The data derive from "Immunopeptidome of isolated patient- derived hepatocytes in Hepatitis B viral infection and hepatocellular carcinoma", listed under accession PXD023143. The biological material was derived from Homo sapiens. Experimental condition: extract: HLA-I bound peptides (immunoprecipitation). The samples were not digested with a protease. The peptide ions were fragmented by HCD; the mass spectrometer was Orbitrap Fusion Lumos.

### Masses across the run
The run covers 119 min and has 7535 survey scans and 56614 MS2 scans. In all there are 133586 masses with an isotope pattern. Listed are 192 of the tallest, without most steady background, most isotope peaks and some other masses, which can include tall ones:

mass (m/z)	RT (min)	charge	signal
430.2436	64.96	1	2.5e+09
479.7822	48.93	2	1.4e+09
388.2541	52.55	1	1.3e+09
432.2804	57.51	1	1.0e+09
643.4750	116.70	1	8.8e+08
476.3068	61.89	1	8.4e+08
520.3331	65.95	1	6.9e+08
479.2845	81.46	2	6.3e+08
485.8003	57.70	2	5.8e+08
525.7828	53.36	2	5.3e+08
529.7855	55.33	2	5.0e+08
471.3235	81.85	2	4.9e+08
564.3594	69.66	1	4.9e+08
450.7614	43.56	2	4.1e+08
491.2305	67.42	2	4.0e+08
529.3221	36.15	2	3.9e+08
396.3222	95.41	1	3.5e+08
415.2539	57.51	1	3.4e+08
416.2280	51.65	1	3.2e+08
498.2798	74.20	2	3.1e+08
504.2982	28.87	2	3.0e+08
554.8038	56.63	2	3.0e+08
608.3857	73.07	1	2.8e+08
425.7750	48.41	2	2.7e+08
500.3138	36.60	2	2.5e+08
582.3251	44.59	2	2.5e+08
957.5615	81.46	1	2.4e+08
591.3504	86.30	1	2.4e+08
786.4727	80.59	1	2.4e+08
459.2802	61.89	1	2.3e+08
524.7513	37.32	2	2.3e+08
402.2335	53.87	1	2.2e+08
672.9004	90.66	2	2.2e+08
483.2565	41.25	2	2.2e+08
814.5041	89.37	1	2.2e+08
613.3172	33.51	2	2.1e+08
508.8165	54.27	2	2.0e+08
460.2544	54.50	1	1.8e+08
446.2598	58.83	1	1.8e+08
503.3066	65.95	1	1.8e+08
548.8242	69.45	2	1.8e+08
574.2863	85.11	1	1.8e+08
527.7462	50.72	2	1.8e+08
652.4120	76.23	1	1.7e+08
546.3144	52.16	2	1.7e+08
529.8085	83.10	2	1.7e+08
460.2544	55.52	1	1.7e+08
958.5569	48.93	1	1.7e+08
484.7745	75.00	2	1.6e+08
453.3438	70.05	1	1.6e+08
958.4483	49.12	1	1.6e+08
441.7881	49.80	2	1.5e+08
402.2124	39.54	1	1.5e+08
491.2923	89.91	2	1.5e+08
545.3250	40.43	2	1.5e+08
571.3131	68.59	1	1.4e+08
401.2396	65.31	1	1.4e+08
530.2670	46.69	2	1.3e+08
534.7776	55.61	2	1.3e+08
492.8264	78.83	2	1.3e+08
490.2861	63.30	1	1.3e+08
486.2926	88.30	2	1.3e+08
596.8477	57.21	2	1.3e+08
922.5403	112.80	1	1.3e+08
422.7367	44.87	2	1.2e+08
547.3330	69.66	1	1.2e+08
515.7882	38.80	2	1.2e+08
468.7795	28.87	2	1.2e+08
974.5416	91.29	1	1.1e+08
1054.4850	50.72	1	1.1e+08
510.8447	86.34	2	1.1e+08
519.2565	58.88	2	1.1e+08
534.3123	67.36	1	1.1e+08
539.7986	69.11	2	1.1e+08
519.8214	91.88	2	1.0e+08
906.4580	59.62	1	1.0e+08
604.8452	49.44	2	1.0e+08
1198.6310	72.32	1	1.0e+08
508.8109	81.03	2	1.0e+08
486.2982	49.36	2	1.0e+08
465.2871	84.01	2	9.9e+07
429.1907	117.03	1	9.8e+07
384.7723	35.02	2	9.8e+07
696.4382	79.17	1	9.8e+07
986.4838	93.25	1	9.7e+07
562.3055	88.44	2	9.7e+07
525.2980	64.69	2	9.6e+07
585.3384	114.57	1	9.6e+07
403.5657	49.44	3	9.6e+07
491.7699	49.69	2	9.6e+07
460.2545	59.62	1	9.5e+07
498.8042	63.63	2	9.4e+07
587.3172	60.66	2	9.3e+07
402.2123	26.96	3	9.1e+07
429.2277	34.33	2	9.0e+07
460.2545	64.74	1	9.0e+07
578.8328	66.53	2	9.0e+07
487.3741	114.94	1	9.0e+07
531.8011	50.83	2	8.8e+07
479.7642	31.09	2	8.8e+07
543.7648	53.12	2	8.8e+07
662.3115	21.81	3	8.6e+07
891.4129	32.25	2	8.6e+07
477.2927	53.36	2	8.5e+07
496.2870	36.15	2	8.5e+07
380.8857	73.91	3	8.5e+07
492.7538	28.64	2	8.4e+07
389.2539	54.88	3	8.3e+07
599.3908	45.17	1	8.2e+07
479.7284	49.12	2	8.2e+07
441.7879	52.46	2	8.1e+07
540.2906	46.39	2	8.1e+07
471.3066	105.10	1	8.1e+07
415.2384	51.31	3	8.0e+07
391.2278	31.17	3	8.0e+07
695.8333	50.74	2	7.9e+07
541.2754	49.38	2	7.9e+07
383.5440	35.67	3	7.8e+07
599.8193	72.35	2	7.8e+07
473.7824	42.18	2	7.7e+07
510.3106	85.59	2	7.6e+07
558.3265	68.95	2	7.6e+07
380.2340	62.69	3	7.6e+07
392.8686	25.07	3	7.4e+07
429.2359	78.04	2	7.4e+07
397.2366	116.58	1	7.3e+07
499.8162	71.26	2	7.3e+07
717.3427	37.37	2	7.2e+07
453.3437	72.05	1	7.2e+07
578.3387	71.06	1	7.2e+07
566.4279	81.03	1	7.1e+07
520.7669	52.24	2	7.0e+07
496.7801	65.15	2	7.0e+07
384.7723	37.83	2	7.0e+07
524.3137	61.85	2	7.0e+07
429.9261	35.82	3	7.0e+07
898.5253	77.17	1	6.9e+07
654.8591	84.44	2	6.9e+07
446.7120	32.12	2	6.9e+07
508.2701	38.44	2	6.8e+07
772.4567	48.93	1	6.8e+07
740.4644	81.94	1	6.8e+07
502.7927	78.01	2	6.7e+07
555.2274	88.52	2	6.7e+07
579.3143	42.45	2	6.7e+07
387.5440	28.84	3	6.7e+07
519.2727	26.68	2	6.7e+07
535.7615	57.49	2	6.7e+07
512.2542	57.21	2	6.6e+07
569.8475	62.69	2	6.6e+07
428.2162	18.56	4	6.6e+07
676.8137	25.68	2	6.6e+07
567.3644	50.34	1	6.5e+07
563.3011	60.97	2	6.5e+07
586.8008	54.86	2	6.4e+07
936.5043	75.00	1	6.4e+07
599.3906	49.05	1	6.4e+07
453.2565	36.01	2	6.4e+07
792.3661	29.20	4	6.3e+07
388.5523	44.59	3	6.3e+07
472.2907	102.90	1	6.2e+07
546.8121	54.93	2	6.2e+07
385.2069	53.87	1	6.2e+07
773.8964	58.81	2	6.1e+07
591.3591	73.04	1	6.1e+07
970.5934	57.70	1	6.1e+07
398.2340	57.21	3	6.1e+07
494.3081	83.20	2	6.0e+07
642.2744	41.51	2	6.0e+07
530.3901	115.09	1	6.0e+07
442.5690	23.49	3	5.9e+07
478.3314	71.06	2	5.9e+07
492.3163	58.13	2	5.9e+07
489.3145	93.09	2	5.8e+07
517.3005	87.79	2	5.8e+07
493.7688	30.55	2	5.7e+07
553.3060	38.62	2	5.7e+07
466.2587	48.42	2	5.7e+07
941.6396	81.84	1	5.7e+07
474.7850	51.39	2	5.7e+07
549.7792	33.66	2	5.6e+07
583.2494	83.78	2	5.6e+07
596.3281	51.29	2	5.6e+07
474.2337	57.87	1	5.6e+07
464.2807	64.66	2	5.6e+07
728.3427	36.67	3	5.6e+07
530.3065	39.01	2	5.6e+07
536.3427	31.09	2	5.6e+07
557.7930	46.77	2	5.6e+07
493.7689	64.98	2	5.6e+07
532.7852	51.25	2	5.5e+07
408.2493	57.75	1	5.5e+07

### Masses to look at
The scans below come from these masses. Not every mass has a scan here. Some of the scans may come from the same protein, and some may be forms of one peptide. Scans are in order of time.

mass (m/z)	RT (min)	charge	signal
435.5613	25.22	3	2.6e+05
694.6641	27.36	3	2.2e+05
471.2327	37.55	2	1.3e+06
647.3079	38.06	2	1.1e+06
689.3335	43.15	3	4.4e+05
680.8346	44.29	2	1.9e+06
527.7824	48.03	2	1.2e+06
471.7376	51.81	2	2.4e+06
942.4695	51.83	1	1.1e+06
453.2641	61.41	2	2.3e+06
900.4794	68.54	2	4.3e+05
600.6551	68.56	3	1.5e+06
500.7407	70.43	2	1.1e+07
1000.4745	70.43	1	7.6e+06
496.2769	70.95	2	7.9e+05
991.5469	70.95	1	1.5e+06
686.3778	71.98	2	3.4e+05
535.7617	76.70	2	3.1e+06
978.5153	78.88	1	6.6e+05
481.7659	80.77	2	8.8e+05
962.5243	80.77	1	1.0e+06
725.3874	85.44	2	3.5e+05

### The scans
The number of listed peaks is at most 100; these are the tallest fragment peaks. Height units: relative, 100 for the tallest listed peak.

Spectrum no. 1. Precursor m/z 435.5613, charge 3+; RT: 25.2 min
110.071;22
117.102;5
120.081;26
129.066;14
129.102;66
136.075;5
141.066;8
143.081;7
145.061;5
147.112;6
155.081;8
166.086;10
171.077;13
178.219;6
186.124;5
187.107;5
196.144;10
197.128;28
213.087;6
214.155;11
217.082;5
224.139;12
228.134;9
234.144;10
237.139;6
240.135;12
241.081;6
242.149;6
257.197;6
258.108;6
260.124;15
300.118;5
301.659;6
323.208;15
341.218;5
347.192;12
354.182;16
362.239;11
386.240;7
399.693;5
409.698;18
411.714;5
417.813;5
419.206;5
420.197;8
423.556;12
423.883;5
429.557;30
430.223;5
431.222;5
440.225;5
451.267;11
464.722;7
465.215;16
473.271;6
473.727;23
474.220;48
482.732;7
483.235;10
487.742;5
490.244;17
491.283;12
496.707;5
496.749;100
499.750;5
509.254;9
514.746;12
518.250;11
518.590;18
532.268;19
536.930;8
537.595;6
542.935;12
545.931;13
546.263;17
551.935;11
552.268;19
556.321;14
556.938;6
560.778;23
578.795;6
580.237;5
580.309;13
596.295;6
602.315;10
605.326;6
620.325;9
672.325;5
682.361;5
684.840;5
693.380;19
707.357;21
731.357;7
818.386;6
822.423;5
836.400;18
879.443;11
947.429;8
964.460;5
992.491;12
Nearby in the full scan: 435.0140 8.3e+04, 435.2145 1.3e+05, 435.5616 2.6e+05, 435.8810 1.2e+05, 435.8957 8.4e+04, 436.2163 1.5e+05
Fragment matches: 234.144 (y(2) +KS), 362.239 (y(3) +K), 491.283 (y(4) +E), 620.325 (y(5) +E), 707.357 (y(6) +S), 354.182 (y(6)^2), 836.400 (y(7) +E), 964.460 (y(8) +Q), 482.732 (y(8)^2), 532.268 (y(9)^2 +V), 242.149 (b(2) +QL), 341.218 (b(3) +V), 473.271 (y(4)-H2O), 237.139 (y(4)-H2O^2), 602.315 (y(5)-H2O), 301.659 (y(5)-H2O^2), 818.386 (y(7)-H2O), 409.698 (y(7)-H2O^2), 947.429 (y(8)-NH3), 473.727 (y(8)-H2O^2), 474.220 (y(8)-NH3^2), 224.139 (b(2)-H2O), 323.208 (b(3)-H2O), 451.267 (b(4)-H2O), 580.309 (b(5)-H2O), 214.155 (a(2)), 429.557 (p-H2O^3), 386.240 (int(EKK))
Candidate: QLVQESEEKKS
Estimated probability: 99%
Source protein: Protein PIGBOS1 (PIGBOS1, A0A0B4J2F0)

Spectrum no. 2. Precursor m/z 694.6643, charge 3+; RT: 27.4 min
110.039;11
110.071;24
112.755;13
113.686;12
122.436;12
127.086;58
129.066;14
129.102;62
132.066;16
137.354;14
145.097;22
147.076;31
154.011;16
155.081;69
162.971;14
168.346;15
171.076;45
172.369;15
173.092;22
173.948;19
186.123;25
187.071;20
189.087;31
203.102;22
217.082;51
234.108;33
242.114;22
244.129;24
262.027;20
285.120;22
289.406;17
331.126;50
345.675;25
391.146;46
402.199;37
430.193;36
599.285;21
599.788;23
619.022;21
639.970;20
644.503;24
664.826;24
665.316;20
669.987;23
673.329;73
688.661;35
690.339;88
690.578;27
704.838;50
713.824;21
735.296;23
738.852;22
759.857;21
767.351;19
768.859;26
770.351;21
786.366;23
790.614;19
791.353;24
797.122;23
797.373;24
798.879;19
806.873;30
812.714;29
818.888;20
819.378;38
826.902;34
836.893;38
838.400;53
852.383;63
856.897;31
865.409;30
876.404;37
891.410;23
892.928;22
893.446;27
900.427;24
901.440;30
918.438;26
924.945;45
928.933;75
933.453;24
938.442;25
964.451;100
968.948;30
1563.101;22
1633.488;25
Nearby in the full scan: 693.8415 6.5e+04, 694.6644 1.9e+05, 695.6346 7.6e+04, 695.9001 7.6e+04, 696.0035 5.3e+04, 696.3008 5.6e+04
Fragment matches: 147.076 (y(1) +Q), 234.108 (y(2) +S), 690.339 (y(7)), 345.675 (y(7)^2), 770.351 (y(14)^2), 826.902 (y(15)^2 +I), 933.453 (y(17)^2 +NV), 217.082 (b(2) +SE), 331.126 (b(3) +N), 430.193 (b(4) +V), 924.945 (b(17)^2), 129.066 (y(1)-H2O), 173.092 (y(3)-NH3^2), 797.373 (b(7)-NH3), 852.383 (b(16)-NH3^2), 189.087 (a(2)), 402.199 (a(4)), 673.329 (p-CH4SO^3), 688.661 (p-H2O^3), 242.114 (int(PSG))
Candidate: SENVIDRM[+15.9949]KESSPSGSKSQ
Estimated probability: 90%
Source protein: MICOS complex subunit MIC19 (CHCHD3, Q9NX63)

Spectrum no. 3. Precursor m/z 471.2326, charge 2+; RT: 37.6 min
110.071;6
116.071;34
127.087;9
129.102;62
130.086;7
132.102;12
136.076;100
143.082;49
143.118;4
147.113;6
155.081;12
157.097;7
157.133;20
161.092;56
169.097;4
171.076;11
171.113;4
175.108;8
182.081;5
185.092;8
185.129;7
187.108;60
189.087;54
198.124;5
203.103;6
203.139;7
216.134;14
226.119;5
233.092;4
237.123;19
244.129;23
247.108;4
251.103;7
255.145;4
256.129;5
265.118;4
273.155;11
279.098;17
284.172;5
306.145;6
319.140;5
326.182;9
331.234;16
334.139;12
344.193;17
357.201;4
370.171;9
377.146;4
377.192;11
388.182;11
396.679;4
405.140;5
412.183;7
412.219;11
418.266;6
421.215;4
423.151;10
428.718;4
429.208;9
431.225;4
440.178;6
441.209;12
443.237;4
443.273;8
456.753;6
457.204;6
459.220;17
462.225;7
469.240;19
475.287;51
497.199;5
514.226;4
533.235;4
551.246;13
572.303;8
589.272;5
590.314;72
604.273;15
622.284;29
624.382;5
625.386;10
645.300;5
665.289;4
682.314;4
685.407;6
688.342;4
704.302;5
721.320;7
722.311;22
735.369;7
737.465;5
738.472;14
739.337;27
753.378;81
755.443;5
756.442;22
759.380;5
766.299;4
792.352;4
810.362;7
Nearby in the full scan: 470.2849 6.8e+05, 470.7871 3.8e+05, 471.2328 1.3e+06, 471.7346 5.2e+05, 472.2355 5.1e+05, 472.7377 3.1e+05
Fragment matches: 132.102 (y(1) +L), 203.139 (y(2) +A), 331.234 (y(3) +K), 418.266 (y(4) +S), 475.287 (y(5) +G), 590.314 (y(6) +D), 753.378 (y(7) +Y), 377.192 (y(7)^2), 189.087 (b(2) +ST), 810.362 (b(8)), 185.129 (y(2)-H2O), 572.303 (y(6)-H2O), 735.369 (y(7)-H2O), 171.076 (b(2)-H2O), 334.139 (b(3)-H2O), 721.320 (b(7)-H2O), 792.352 (b(8)-H2O), 396.679 (b(8)-H2O^2), 161.092 (a(2)), 462.225 (p-H2O^2), 198.124 (int(SK-H2O)), 216.134 (int(SK)), 237.123 (int(TY-CO)), 247.108 (int(TY-H2O)), 251.103 (int(YD-CO)), 255.145 (int(GSK-H2O)), 265.118 (int(TY)), 273.155 (int(GSK)), 279.098 (int(YD)), 344.193 (int(GSKA)), 388.182 (int(DGSK)), 423.151 (int(YDGS)), 136.076 (imm(Y))
Candidate: STYDGSKAL
Estimated probability: 99%
Source protein: Insulin-like growth factor-binding protein 1 (IGFBP1, P08833)

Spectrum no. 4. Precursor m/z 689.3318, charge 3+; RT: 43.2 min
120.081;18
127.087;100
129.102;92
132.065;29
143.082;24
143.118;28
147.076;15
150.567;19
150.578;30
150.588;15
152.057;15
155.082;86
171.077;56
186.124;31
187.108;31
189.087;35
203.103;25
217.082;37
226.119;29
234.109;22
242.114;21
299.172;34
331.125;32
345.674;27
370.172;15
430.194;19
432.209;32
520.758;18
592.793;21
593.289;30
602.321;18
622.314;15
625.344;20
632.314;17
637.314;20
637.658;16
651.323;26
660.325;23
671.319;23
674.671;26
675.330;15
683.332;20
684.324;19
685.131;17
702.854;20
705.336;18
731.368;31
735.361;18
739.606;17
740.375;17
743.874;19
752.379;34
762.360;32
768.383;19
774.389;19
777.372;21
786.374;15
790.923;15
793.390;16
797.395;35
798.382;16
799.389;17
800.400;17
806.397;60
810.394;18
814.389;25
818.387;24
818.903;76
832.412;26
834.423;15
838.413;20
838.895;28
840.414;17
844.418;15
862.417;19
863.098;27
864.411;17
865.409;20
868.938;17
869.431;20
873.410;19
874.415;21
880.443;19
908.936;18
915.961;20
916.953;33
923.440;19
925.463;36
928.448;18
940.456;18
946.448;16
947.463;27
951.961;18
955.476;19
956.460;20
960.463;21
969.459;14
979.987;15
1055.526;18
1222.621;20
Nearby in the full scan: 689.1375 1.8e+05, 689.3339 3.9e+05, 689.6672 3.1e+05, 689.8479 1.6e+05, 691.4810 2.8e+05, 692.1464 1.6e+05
Against scan 2, this peptide measures about 16.00 Da lighter. Recurring here: that scan's b(2), b(3), b(4), y(1), y(2) and y(7)^2. Shifted by that mass, divided by the ion's charge: that scan's b(17)^2 to 916.953, y(14)^2 to 762.360, y(15)^2 to 818.903, y(17)^2 to 925.463.
Fragment matches: 147.076 (y(1) +Q), 234.109 (y(2) +S), 593.289 (y(6)), 345.674 (y(7)^2 +P), 777.372 (y(8) +S), 864.411 (y(9) +S), 762.360 (y(14)^2), 818.903 (y(15)^2 +I), 925.463 (y(17)^2 +NV), 660.325 (y(18)^3 +E), 217.082 (b(2) +SE), 331.125 (b(3) +N), 430.194 (b(4) +V), 916.953 (b(17)^2), 960.463 (b(18)^2 +S), 432.209 (y(4)-NH3), 810.394 (y(15)-NH3^2), 1055.526 (b(9)-H2O), 592.793 (b(10)-H2O^2), 189.087 (a(2)), 683.332 (p-H2O^3), 242.114 (int(PSG))
Candidate: SENVIDRMKESSPSGSKSQ
Estimated probability: 99%
Source protein: MICOS complex subunit MIC19 (CHCHD3, Q9NX63)

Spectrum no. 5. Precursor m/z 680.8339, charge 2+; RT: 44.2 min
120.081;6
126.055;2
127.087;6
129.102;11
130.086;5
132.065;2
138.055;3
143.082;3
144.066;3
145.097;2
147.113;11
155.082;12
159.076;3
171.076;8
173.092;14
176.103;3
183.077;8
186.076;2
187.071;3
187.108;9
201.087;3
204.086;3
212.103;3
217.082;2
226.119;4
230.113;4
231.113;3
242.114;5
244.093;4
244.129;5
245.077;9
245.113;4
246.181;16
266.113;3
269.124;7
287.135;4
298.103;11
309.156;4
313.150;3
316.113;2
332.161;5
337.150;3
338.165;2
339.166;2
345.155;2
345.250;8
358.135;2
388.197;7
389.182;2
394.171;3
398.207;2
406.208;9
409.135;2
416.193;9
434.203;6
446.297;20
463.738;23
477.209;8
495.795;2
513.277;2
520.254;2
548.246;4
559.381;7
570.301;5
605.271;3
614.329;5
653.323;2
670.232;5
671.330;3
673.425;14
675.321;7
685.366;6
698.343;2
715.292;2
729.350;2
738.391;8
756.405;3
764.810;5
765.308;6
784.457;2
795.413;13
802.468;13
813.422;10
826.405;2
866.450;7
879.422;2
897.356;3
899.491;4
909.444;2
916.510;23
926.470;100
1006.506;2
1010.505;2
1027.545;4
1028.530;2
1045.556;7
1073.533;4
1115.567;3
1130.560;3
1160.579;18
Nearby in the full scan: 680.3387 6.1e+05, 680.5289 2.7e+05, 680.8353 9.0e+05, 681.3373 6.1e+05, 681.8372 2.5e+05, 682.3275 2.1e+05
Fragment matches: 147.113 (y(1) +K), 246.181 (y(2) +V), 345.250 (y(3) +V), 446.297 (y(4) +T), 559.381 (y(5) +I), 673.425 (y(6) +N), 802.468 (y(7) +E), 916.510 (y(8) +N), 1045.556 (y(9) +E), 1160.579 (y(10) +D), 201.087 (b(2) +EA), 316.113 (b(3) +D), 129.102 (y(1)-H2O), 130.086 (y(1)-NH3), 784.457 (y(7)-H2O), 899.491 (y(8)-NH3), 1027.545 (y(9)-H2O), 1028.530 (y(9)-NH3), 183.077 (b(2)-H2O), 298.103 (b(3)-H2O), 670.232 (b(6)-H2O), 897.356 (b(8)-H2O), 173.092 (a(2)), 358.135 (int(NEN))
Candidate: EADENENITVVK
Estimated probability: 99%
Source protein: MICOS complex subunit MIC19 (CHCHD3, Q9NX63)

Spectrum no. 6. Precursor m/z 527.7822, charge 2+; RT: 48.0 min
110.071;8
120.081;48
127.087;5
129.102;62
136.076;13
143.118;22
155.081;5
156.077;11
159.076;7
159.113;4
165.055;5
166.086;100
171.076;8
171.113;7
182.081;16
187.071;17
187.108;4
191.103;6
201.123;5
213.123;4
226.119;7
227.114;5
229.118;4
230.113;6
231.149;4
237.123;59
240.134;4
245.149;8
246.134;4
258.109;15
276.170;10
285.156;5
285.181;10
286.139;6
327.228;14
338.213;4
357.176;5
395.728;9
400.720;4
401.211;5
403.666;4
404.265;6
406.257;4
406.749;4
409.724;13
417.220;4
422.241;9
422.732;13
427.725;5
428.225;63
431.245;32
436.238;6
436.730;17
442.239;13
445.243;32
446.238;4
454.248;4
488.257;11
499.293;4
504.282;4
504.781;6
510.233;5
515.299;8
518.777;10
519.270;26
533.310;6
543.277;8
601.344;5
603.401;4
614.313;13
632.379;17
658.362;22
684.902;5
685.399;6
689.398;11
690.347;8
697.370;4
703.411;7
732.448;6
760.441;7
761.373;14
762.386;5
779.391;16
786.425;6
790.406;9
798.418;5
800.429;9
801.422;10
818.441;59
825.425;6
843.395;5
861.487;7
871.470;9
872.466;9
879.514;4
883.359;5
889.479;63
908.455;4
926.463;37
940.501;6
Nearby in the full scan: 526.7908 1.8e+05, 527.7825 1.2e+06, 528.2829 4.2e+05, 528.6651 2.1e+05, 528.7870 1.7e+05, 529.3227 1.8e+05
Fragment matches: 166.086 (y(1) +F), 237.123 (y(2) +A), 779.391 (y(7)), 926.463 (y(8) +F), 276.170 (b(2) +KF), 404.265 (b(3) +K), 533.310 (b(4) +E), 632.379 (b(5) +V), 689.398 (b(6) +G), 818.441 (b(7) +E), 409.724 (b(7)^2), 889.479 (b(8) +A), 445.243 (b(8)^2), 908.455 (y(8)-H2O), 515.299 (b(4)-H2O), 800.429 (b(7)-H2O), 801.422 (b(7)-NH3), 400.720 (b(7)-H2O^2), 401.211 (b(7)-NH3^2), 871.470 (b(8)-H2O), 436.238 (b(8)-H2O^2), 436.730 (b(8)-NH3^2), 861.487 (a(8)), 518.777 (p-H2O^2), 519.270 (p-NH3^2), 159.076 (int(GE-CO)), 187.071 (int(GE)), 201.123 (int(EV-CO)), 229.118 (int(EV)), 258.109 (int(GEA)), 286.139 (int(EVG)), 357.176 (int(VGEA)), 504.282 (int(FKEV)), 120.081 (imm(F)), 872.466 (b(8)-H2O 13C)
Candidate: KFKEVGEAF
Estimated probability: 99%
Source protein: DnaJ homolog subfamily C member 7 (DNAJC7, Q99615)

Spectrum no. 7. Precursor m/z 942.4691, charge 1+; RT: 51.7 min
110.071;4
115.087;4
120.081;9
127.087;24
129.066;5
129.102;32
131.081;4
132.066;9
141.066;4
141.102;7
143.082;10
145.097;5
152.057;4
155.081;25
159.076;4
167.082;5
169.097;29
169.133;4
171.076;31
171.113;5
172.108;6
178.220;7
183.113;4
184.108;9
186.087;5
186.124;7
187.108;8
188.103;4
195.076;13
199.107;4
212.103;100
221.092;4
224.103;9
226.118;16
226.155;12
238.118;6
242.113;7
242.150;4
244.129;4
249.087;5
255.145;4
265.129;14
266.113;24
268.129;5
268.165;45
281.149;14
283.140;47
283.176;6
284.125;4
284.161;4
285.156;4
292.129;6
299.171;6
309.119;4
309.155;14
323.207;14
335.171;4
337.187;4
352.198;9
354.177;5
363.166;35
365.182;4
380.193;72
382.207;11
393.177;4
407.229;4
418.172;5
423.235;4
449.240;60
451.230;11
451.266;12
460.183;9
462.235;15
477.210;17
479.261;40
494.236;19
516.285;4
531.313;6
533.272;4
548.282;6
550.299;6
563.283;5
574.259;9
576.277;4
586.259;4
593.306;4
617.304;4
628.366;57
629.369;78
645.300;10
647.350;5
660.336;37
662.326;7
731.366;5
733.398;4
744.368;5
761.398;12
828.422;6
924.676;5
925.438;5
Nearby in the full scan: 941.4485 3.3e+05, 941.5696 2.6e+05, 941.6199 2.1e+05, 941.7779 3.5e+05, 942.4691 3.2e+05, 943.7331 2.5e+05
Fragment matches: 281.149 (y(2) +VY), 449.240 (y(4) +PA), 563.283 (y(5) +N), 660.336 (y(6) +P), 731.366 (y(7) +A), 828.422 (y(8) +P), 212.103 (b(2) +NP), 283.140 (b(3) +A), 380.193 (b(4) +P), 494.236 (b(5) +N), 662.326 (b(7) +PA), 761.398 (b(8) +V), 363.166 (b(4)-NH3), 477.210 (b(5)-NH3), 574.259 (b(6)-NH3), 645.300 (b(7)-NH3), 744.368 (b(8)-NH3), 184.108 (a(2)), 255.145 (a(3)), 352.198 (a(4)), 733.398 (a(8)), 925.438 (p-NH3), 268.165 (int(PAV)), 309.155 (int(PNP)), 382.207 (int(NPAV)), 479.261 (int(PNPAV)), 548.282 (int(PAPNPA))
Candidate: NPAPNPAVY
Estimated probability: 99%
Source protein: Nuclear inhibitor of protein phosphatase 1 (PPP1R8, Q12972)

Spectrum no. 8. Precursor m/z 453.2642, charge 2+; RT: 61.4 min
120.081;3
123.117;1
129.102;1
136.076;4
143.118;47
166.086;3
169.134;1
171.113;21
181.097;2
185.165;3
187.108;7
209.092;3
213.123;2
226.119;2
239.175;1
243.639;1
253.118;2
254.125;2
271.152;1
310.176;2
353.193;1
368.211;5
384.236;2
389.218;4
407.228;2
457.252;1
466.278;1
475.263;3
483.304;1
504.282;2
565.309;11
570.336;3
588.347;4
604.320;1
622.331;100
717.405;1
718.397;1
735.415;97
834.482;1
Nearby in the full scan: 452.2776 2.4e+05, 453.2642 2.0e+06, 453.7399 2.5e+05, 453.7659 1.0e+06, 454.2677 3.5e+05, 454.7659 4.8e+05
Fragment matches: 166.086 (y(1) +F), 253.118 (y(2) +S), 565.309 (y(5) +GRV), 622.331 (y(6) +G), 735.415 (y(7) +I), 368.211 (y(7)^2), 834.482 (y(8) +V), 171.113 (b(2) +AV), 604.320 (y(6)-H2O), 717.405 (y(7)-H2O), 143.118 (a(2)), 187.108 (int(VS)), 271.152 (int(GGR)), 384.236 (int(IGGR)), 120.081 (imm(F))
Candidate: AVIGGRVSF
Estimated probability: 80%
Close rivals: AVLGYLNR - 20%
Source protein: Exportin-7 (XPO7, Q9UIA9), if the peptide is right

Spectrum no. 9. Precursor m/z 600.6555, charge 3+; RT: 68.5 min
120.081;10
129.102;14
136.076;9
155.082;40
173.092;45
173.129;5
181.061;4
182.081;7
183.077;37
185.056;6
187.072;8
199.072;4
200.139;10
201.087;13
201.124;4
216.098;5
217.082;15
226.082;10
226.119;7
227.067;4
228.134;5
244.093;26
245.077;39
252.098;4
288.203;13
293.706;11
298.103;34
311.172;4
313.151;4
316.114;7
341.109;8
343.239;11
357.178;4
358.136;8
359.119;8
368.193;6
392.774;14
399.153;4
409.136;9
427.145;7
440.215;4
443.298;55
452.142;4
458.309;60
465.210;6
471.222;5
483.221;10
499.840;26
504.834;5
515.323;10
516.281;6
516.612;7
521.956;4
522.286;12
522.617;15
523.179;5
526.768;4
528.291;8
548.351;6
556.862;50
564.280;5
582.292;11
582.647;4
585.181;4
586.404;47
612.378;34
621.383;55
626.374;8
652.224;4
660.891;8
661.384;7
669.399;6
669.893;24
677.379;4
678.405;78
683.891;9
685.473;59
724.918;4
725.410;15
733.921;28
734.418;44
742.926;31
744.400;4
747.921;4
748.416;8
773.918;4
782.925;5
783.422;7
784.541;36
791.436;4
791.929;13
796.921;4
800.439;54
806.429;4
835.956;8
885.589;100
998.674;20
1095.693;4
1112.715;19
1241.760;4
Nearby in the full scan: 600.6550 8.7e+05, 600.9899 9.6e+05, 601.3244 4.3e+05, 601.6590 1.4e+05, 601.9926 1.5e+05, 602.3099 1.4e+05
Relative to scan 5, the neutral mass is about 439.29 Da heavier. Recurring here: scan 5's b(2) and b(3). Moved by the same mass: scan 5's y(1) to 586.404 (y(5) here), y(2) to 685.473 (y(6) here), y(3) to 784.541 (y(7) here), y(4) to 885.589 (y(8) here), y(5) to 998.674 (y(9) here).
Fragment matches: 288.203 (y(2) +RL), 458.309 (y(4) +GI), 586.404 (y(5) +K), 293.706 (y(5)^2), 685.473 (y(6) +V), 343.239 (y(6)^2), 784.541 (y(7) +V), 392.774 (y(7)^2), 885.589 (y(8) +T), 443.298 (y(8)^2), 998.674 (y(9) +I), 499.840 (y(9)^2), 1112.715 (y(10) +N), 556.862 (y(10)^2), 1241.760 (y(11) +E), 621.383 (y(11)^2), 678.405 (y(12)^2 +N), 742.926 (y(13)^2 +E), 800.439 (y(14)^2 +D), 835.956 (y(15)^2 +A), 201.087 (b(2) +EA), 316.114 (b(3) +D), 1095.693 (y(10)-NH3), 548.351 (y(10)-NH3^2), 612.378 (y(11)-H2O^2), 669.399 (y(12)-H2O^2), 669.893 (y(12)-NH3^2), 733.921 (y(13)-H2O^2), 734.418 (y(13)-NH3^2), 791.436 (y(14)-H2O^2), 791.929 (y(14)-NH3^2), 183.077 (b(2)-H2O), 298.103 (b(3)-H2O), 427.145 (b(4)-H2O), 173.092 (a(2)), 173.129 (int(TV-CO)), 187.072 (int(AD)), 200.139 (int(NI-CO)), 201.124 (int(TV)), 216.098 (int(EN-CO)), 217.082 (int(DE-CO)), 226.082 (int(EN-H2O)), 227.067 (int(DE-H2O)), 228.134 (int(NI)), 244.093 (int(EN)), 245.077 (int(DE)), 341.109 (int(DEN-H2O)), 357.178 (int(ENI)), 358.136 (int(NEN)), 359.119 (int(DEN)), 471.222 (int(NENI))
Candidate: EADENENITVVKGIRL
Estimated probability: 99%
Source protein: MICOS complex subunit MIC19 (CHCHD3, Q9NX63)

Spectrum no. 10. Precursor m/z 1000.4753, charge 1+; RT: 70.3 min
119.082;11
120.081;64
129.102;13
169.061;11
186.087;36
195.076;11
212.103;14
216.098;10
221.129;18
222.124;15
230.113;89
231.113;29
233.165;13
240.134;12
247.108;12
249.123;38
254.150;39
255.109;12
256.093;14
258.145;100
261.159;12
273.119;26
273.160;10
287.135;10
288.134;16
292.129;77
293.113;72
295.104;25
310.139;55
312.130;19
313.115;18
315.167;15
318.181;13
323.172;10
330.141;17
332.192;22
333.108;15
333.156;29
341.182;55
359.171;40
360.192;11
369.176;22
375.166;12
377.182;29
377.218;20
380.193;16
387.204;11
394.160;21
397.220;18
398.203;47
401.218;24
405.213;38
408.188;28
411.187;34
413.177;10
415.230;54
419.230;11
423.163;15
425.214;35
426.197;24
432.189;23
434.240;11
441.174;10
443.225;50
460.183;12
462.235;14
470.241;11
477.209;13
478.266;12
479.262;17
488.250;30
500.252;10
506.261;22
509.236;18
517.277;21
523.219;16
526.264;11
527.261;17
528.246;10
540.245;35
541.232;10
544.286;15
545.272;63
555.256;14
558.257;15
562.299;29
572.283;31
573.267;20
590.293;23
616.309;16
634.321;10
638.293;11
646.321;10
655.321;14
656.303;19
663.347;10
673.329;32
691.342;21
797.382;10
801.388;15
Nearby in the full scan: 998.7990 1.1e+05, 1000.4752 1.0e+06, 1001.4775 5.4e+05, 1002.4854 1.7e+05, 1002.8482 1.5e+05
Fragment matches: 310.139 (y(2) +QY), 411.187 (y(3) +T), 558.257 (y(4) +F), 186.087 (b(2) +GQ), 273.119 (b(3) +S), 330.141 (b(4) +G), 443.225 (b(5) +L), 590.293 (b(6) +F), 691.342 (b(7) +T), 292.129 (y(2)-H2O), 540.245 (y(4)-H2O), 541.232 (y(4)-NH3), 797.382 (y(7)-H2O), 312.130 (b(4)-H2O), 313.115 (b(4)-NH3), 425.214 (b(5)-H2O), 426.197 (b(5)-NH3), 572.283 (b(6)-H2O), 573.267 (b(6)-NH3), 673.329 (b(7)-H2O), 801.388 (b(8)-H2O), 415.230 (a(5)), 562.299 (a(6)), 663.347 (a(7)), 240.134 (int(SGL-H2O)), 258.145 (int(SGL)), 318.181 (int(GLF)), 359.171 (int(FTQ-H2O)), 377.182 (int(FTQ)), 405.213 (int(SGLF)), 419.230 (int(GLFT)), 120.081 (imm(F))
Candidate: GQSGLFTQY
Estimated probability: 99%
Source protein: Lysine-specific demethylase 4B (KDM4B, O94953) (or a close relative)

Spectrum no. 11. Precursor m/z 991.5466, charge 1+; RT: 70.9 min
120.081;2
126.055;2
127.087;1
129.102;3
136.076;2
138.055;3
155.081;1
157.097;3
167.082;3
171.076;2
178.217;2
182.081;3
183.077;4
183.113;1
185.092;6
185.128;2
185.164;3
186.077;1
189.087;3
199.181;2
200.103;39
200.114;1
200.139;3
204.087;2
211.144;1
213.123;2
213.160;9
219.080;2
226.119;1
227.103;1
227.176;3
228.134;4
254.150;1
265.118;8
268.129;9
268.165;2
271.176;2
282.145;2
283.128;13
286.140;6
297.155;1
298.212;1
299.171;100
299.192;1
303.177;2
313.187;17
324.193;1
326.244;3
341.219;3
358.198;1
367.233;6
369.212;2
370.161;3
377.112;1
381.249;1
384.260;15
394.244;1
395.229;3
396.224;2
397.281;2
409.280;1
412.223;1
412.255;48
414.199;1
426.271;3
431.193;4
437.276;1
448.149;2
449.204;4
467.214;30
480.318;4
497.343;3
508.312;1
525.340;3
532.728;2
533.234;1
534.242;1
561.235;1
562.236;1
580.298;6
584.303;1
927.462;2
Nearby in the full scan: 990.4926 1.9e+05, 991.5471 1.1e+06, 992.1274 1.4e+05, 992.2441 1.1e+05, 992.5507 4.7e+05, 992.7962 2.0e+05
Fragment matches: 182.081 (y(1) +Y), 283.128 (y(2) +T), 370.161 (y(3) +S), 467.214 (y(4) +P), 580.298 (y(5) +I), 200.103 (b(2) +AQ), 299.171 (b(3) +V), 412.255 (b(4) +I), 525.340 (b(5) +I), 265.118 (y(2)-H2O), 449.204 (y(4)-H2O), 394.244 (b(4)-H2O), 395.229 (b(4)-NH3), 508.312 (b(5)-NH3), 271.176 (a(3)), 384.260 (a(4)), 497.343 (a(5)), 157.097 (int(PS-CO)), 167.082 (int(PS-H2O)), 171.076 (int(ST-H2O)), 185.092 (int(PS)), 185.164 (int(VI-CO)), 189.087 (int(ST)), 199.181 (int(II-CO)), 200.139 (int(QV-CO)), 211.144 (int(IP)), 213.160 (int(VI)), 227.176 (int(II)), 228.134 (int(QV)), 268.129 (int(PST-H2O)), 286.140 (int(PST)), 326.244 (int(VII)), 341.219 (int(QVI)), 136.076 (imm(Y))
Candidate: AQVIIPSTY
Estimated probability: 99%
Source protein: Coagulation factor VII (F7, P08709)

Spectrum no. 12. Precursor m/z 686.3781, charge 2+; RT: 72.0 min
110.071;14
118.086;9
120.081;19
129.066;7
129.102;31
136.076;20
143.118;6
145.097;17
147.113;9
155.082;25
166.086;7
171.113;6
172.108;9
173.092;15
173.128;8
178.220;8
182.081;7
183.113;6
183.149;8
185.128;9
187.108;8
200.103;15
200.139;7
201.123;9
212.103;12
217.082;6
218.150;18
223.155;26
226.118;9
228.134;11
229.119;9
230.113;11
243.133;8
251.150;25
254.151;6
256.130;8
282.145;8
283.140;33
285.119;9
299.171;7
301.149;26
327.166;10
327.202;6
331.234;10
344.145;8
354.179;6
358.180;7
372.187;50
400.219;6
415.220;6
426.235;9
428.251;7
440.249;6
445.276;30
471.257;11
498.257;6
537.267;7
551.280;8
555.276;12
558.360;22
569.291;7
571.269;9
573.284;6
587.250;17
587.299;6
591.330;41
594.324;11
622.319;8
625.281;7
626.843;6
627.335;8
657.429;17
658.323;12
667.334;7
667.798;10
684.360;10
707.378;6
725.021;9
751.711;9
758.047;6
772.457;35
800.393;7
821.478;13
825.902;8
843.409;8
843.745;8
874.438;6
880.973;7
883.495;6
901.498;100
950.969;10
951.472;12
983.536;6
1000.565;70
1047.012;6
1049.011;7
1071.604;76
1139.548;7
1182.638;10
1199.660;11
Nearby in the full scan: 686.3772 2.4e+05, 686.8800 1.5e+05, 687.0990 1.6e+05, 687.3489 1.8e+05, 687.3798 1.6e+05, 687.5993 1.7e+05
Fragment matches: 147.113 (y(1) +K), 218.150 (y(2) +A), 331.234 (y(3) +I), 445.276 (y(4) +N), 558.360 (y(5) +L), 657.429 (y(6) +V), 772.457 (y(7) +D), 901.498 (y(8) +E), 1000.565 (y(9) +V), 1071.604 (y(10) +A), 1199.660 (y(11) +Q), 173.092 (b(2) +AT), 301.149 (b(3) +Q), 372.187 (b(4) +A), 471.257 (b(5) +V), 129.102 (y(1)-H2O), 200.139 (y(2)-H2O), 201.123 (y(2)-NH3), 428.251 (y(4)-NH3), 883.495 (y(8)-H2O), 983.536 (y(9)-NH3), 1182.638 (y(11)-NH3), 591.330 (y(11)-H2O^2), 155.082 (b(2)-H2O), 283.140 (b(3)-H2O), 354.179 (b(4)-H2O), 145.097 (a(2)), 143.118 (int(AV-CO)), 171.113 (int(AV)), 172.108 (int(QA-CO)), 185.128 (int(IA)), 200.103 (int(QA)), 212.103 (int(TQ-H2O)), 228.134 (int(LN)), 229.119 (int(VE)), 230.113 (int(TQ)), 299.171 (int(QAV)), 327.202 (int(VLN)), 344.145 (int(VED)), 400.219 (int(TQAV))
Candidate: ATQAVEDVLNIAK
Estimated probability: 99%
Source protein: NAD kinase 2, mitochondrial (NADK2, Q4G0N4)

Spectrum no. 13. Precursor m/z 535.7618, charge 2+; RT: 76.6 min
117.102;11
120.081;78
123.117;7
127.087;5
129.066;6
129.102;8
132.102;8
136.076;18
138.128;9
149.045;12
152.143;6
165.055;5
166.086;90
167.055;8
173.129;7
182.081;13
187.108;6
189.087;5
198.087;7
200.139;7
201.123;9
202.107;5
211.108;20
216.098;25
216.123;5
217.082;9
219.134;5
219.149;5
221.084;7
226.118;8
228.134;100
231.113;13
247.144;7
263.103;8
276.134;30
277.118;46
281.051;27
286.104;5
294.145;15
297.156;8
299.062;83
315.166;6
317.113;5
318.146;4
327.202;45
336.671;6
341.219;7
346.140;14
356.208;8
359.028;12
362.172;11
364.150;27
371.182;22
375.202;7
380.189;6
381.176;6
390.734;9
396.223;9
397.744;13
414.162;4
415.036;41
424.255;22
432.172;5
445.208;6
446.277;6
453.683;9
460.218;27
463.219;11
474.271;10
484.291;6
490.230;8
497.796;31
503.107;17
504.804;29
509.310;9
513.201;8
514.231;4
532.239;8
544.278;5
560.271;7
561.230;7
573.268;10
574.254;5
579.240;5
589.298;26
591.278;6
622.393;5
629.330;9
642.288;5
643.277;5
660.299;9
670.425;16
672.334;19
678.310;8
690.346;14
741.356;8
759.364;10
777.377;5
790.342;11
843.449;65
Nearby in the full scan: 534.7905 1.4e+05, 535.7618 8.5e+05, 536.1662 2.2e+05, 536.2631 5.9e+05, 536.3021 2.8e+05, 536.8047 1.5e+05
Fragment matches: 166.086 (y(1) +F), 294.145 (y(2) +Q), 381.176 (y(3) +S), 228.134 (b(2) +VQ), 327.202 (b(3) +V), 474.271 (b(4) +F), 589.298 (b(5) +D), 690.346 (b(6) +T), 777.377 (b(7) +S), 276.134 (y(2)-H2O), 277.118 (y(2)-NH3), 364.150 (y(3)-NH3), 579.240 (y(5)-H2O), 211.108 (b(2)-NH3), 672.334 (b(6)-H2O), 759.364 (b(7)-H2O), 200.139 (a(2)), 446.277 (a(4)), 362.172 (int(VFD)), 375.202 (int(QVF)), 432.172 (int(DTSQ)), 463.219 (int(VFDT)), 490.230 (int(QVFD)), 120.081 (imm(F))
Candidate: VQVFDTSQF
Estimated probability: 99%
Source protein: Interferon regulatory factor 8 (IRF8, Q02556)

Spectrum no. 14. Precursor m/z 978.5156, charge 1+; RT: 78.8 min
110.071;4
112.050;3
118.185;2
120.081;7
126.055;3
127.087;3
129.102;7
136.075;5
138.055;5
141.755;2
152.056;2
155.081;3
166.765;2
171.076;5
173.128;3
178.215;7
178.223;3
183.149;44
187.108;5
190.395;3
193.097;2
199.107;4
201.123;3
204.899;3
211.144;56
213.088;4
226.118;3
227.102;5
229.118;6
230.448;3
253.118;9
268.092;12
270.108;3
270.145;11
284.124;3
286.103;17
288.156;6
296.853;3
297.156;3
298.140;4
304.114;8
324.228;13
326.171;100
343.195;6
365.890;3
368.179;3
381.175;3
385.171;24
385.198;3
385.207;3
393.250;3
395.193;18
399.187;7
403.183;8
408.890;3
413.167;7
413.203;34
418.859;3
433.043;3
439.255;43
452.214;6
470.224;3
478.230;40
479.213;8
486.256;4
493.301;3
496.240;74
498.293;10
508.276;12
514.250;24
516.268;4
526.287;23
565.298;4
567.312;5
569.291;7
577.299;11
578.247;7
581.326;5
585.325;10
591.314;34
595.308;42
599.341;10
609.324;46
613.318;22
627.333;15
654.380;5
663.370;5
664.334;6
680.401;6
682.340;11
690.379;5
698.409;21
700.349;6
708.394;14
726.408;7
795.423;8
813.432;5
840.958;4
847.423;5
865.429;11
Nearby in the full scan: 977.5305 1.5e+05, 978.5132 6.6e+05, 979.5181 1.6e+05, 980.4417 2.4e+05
Fragment matches: 253.118 (y(2) +SF), 865.429 (y(8)), 211.144 (b(2) +IP), 324.228 (b(3) +I), 439.255 (b(4) +D), 526.287 (b(5) +S), 627.333 (b(6) +T), 726.408 (b(7) +V), 813.432 (b(8) +S), 847.423 (y(8)-H2O), 508.276 (b(5)-H2O), 609.324 (b(6)-H2O), 708.394 (b(7)-H2O), 795.423 (b(8)-H2O), 183.149 (a(2)), 498.293 (a(5)), 599.341 (a(6)), 698.409 (a(7)), 270.145 (int(STV-H2O)), 286.103 (int(DST-H2O)), 288.156 (int(STV)), 304.114 (int(DST)), 326.171 (int(PID)), 403.183 (int(DSTV)), 413.203 (int(PIDS)), 514.250 (int(PIDST)), 613.318 (int(PIDSTV)), 120.081 (imm(F))
Candidate: IPIDSTVSF
Estimated probability: 99%
Source protein: Nuclear inhibitor of protein phosphatase 1 (PPP1R8, Q12972)

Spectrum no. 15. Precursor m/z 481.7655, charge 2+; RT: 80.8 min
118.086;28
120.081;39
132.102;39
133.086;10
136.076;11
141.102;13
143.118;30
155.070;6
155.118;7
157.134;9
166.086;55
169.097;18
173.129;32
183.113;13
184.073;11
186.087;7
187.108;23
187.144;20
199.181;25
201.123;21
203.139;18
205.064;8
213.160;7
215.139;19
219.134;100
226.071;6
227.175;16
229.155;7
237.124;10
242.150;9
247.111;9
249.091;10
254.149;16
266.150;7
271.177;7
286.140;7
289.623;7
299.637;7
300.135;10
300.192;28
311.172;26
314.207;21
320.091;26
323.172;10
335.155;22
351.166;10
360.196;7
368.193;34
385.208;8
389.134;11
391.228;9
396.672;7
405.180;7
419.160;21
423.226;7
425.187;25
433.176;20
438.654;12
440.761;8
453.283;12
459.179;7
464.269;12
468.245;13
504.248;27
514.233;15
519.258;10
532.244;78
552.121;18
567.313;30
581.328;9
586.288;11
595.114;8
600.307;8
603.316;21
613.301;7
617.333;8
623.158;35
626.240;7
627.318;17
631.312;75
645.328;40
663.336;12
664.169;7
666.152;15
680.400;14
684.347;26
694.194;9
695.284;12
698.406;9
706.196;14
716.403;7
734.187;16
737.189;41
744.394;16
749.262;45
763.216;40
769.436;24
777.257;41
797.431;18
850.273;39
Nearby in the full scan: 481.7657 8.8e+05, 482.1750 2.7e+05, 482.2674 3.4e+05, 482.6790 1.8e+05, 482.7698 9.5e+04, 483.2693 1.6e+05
Fragment matches: 118.086 (y(1) +V), 219.134 (y(2) +T), 247.111 (b(2) +VM[+15.9949]), 419.160 (b(4) +GD), 532.244 (b(5) +L), 631.312 (b(6) +V), 744.394 (b(7) +L), 201.123 (y(2)-H2O), 314.207 (y(3)-H2O), 698.406 (y(7)-H2O), 183.113 (b(2)-CH4SO), 468.245 (b(5)-CH4SO), 514.233 (b(5)-H2O), 567.313 (b(6)-CH4SO), 613.301 (b(6)-H2O), 680.400 (b(7)-CH4SO), 504.248 (a(5)), 603.316 (a(6)), 716.403 (a(7)), 286.140 (int(GDL)), 320.091 (int(M[+15.9949]GD)), 385.208 (int(GDLV)), 433.176 (int(M[+15.9949]GDL))
Candidate: VM[+15.9949]GDLVLTV
Estimated probability: 99%
Source protein: TYRO protein tyrosine kinase-binding protein (TYROBP, O43914)

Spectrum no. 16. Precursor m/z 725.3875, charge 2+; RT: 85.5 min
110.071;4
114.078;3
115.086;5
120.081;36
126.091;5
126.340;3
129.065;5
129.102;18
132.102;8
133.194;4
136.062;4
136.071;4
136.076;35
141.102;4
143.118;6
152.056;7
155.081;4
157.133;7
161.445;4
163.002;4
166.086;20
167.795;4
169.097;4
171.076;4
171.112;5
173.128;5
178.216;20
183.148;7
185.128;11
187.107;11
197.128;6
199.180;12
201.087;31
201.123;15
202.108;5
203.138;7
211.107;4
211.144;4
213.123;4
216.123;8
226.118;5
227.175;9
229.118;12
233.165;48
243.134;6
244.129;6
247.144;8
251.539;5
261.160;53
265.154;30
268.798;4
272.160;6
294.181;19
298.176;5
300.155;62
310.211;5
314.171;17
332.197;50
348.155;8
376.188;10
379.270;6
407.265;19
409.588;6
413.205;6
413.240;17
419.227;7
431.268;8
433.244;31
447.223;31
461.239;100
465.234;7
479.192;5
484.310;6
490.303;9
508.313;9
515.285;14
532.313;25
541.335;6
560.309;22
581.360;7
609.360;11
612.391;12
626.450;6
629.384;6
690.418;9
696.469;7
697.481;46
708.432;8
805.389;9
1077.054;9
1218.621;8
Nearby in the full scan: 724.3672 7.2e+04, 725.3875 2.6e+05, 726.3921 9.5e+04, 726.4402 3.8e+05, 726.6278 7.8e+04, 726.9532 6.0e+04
Fragment matches: none made
Candidate: none found

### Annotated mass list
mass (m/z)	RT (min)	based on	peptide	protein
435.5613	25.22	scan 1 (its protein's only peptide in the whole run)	QLVQESEEKKS	PIGBOS1 (rests on one peptide)
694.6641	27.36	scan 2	SENVIDRM[+15.9949]KESSPSGSKSQ	CHCHD3
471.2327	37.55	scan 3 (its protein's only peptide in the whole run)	STYDGSKAL	IGFBP1 (rests on one peptide)
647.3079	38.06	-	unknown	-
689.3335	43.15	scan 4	SENVIDRMKESSPSGSKSQ	CHCHD3
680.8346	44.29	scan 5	EADENENITVVK	CHCHD3
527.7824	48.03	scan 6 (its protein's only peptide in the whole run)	KFKEVGEAF	DNAJC7 (rests on one peptide)
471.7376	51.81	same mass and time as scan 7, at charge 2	NPAPNPAVY	PPP1R8
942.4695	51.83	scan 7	NPAPNPAVY	PPP1R8
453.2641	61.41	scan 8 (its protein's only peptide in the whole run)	AVIGGRVSF (uncertain)	XPO7, if the peptide is right (rests on one peptide)
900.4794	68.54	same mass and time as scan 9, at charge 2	EADENENITVVKGIRL	CHCHD3
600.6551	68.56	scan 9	EADENENITVVKGIRL	CHCHD3
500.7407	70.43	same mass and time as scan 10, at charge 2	GQSGLFTQY	KDM4B (or a close relative)
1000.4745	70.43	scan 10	GQSGLFTQY	KDM4B (or a close relative)
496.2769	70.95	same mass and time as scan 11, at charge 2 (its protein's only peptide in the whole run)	AQVIIPSTY	F7 (rests on one peptide)
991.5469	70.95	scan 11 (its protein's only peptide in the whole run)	AQVIIPSTY	F7 (rests on one peptide)
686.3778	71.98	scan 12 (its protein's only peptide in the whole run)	ATQAVEDVLNIAK	NADK2 (rests on one peptide)
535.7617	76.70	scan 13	VQVFDTSQF	IRF8
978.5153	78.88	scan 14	IPIDSTVSF	PPP1R8
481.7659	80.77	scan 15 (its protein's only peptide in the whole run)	VM[+15.9949]GDLVLTV	TYROBP (rests on one peptide)
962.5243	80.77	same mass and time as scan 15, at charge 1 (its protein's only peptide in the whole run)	VM[+15.9949]GDLVLTV	TYROBP (rests on one peptide)
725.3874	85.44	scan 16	unknown	-

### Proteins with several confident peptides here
- Scans 2, 4, 5 and 9: 3 peptides of MICOS complex subunit MIC19 (CHCHD3, Q9NX63). These scans cover residues 13-47 of its 227 residues.
- Scans 7 and 14: 2 peptides of Nuclear inhibitor of protein phosphatase 1 (PPP1R8, Q12972). These scans cover residues 109-117 and 314-322 of its 351 residues.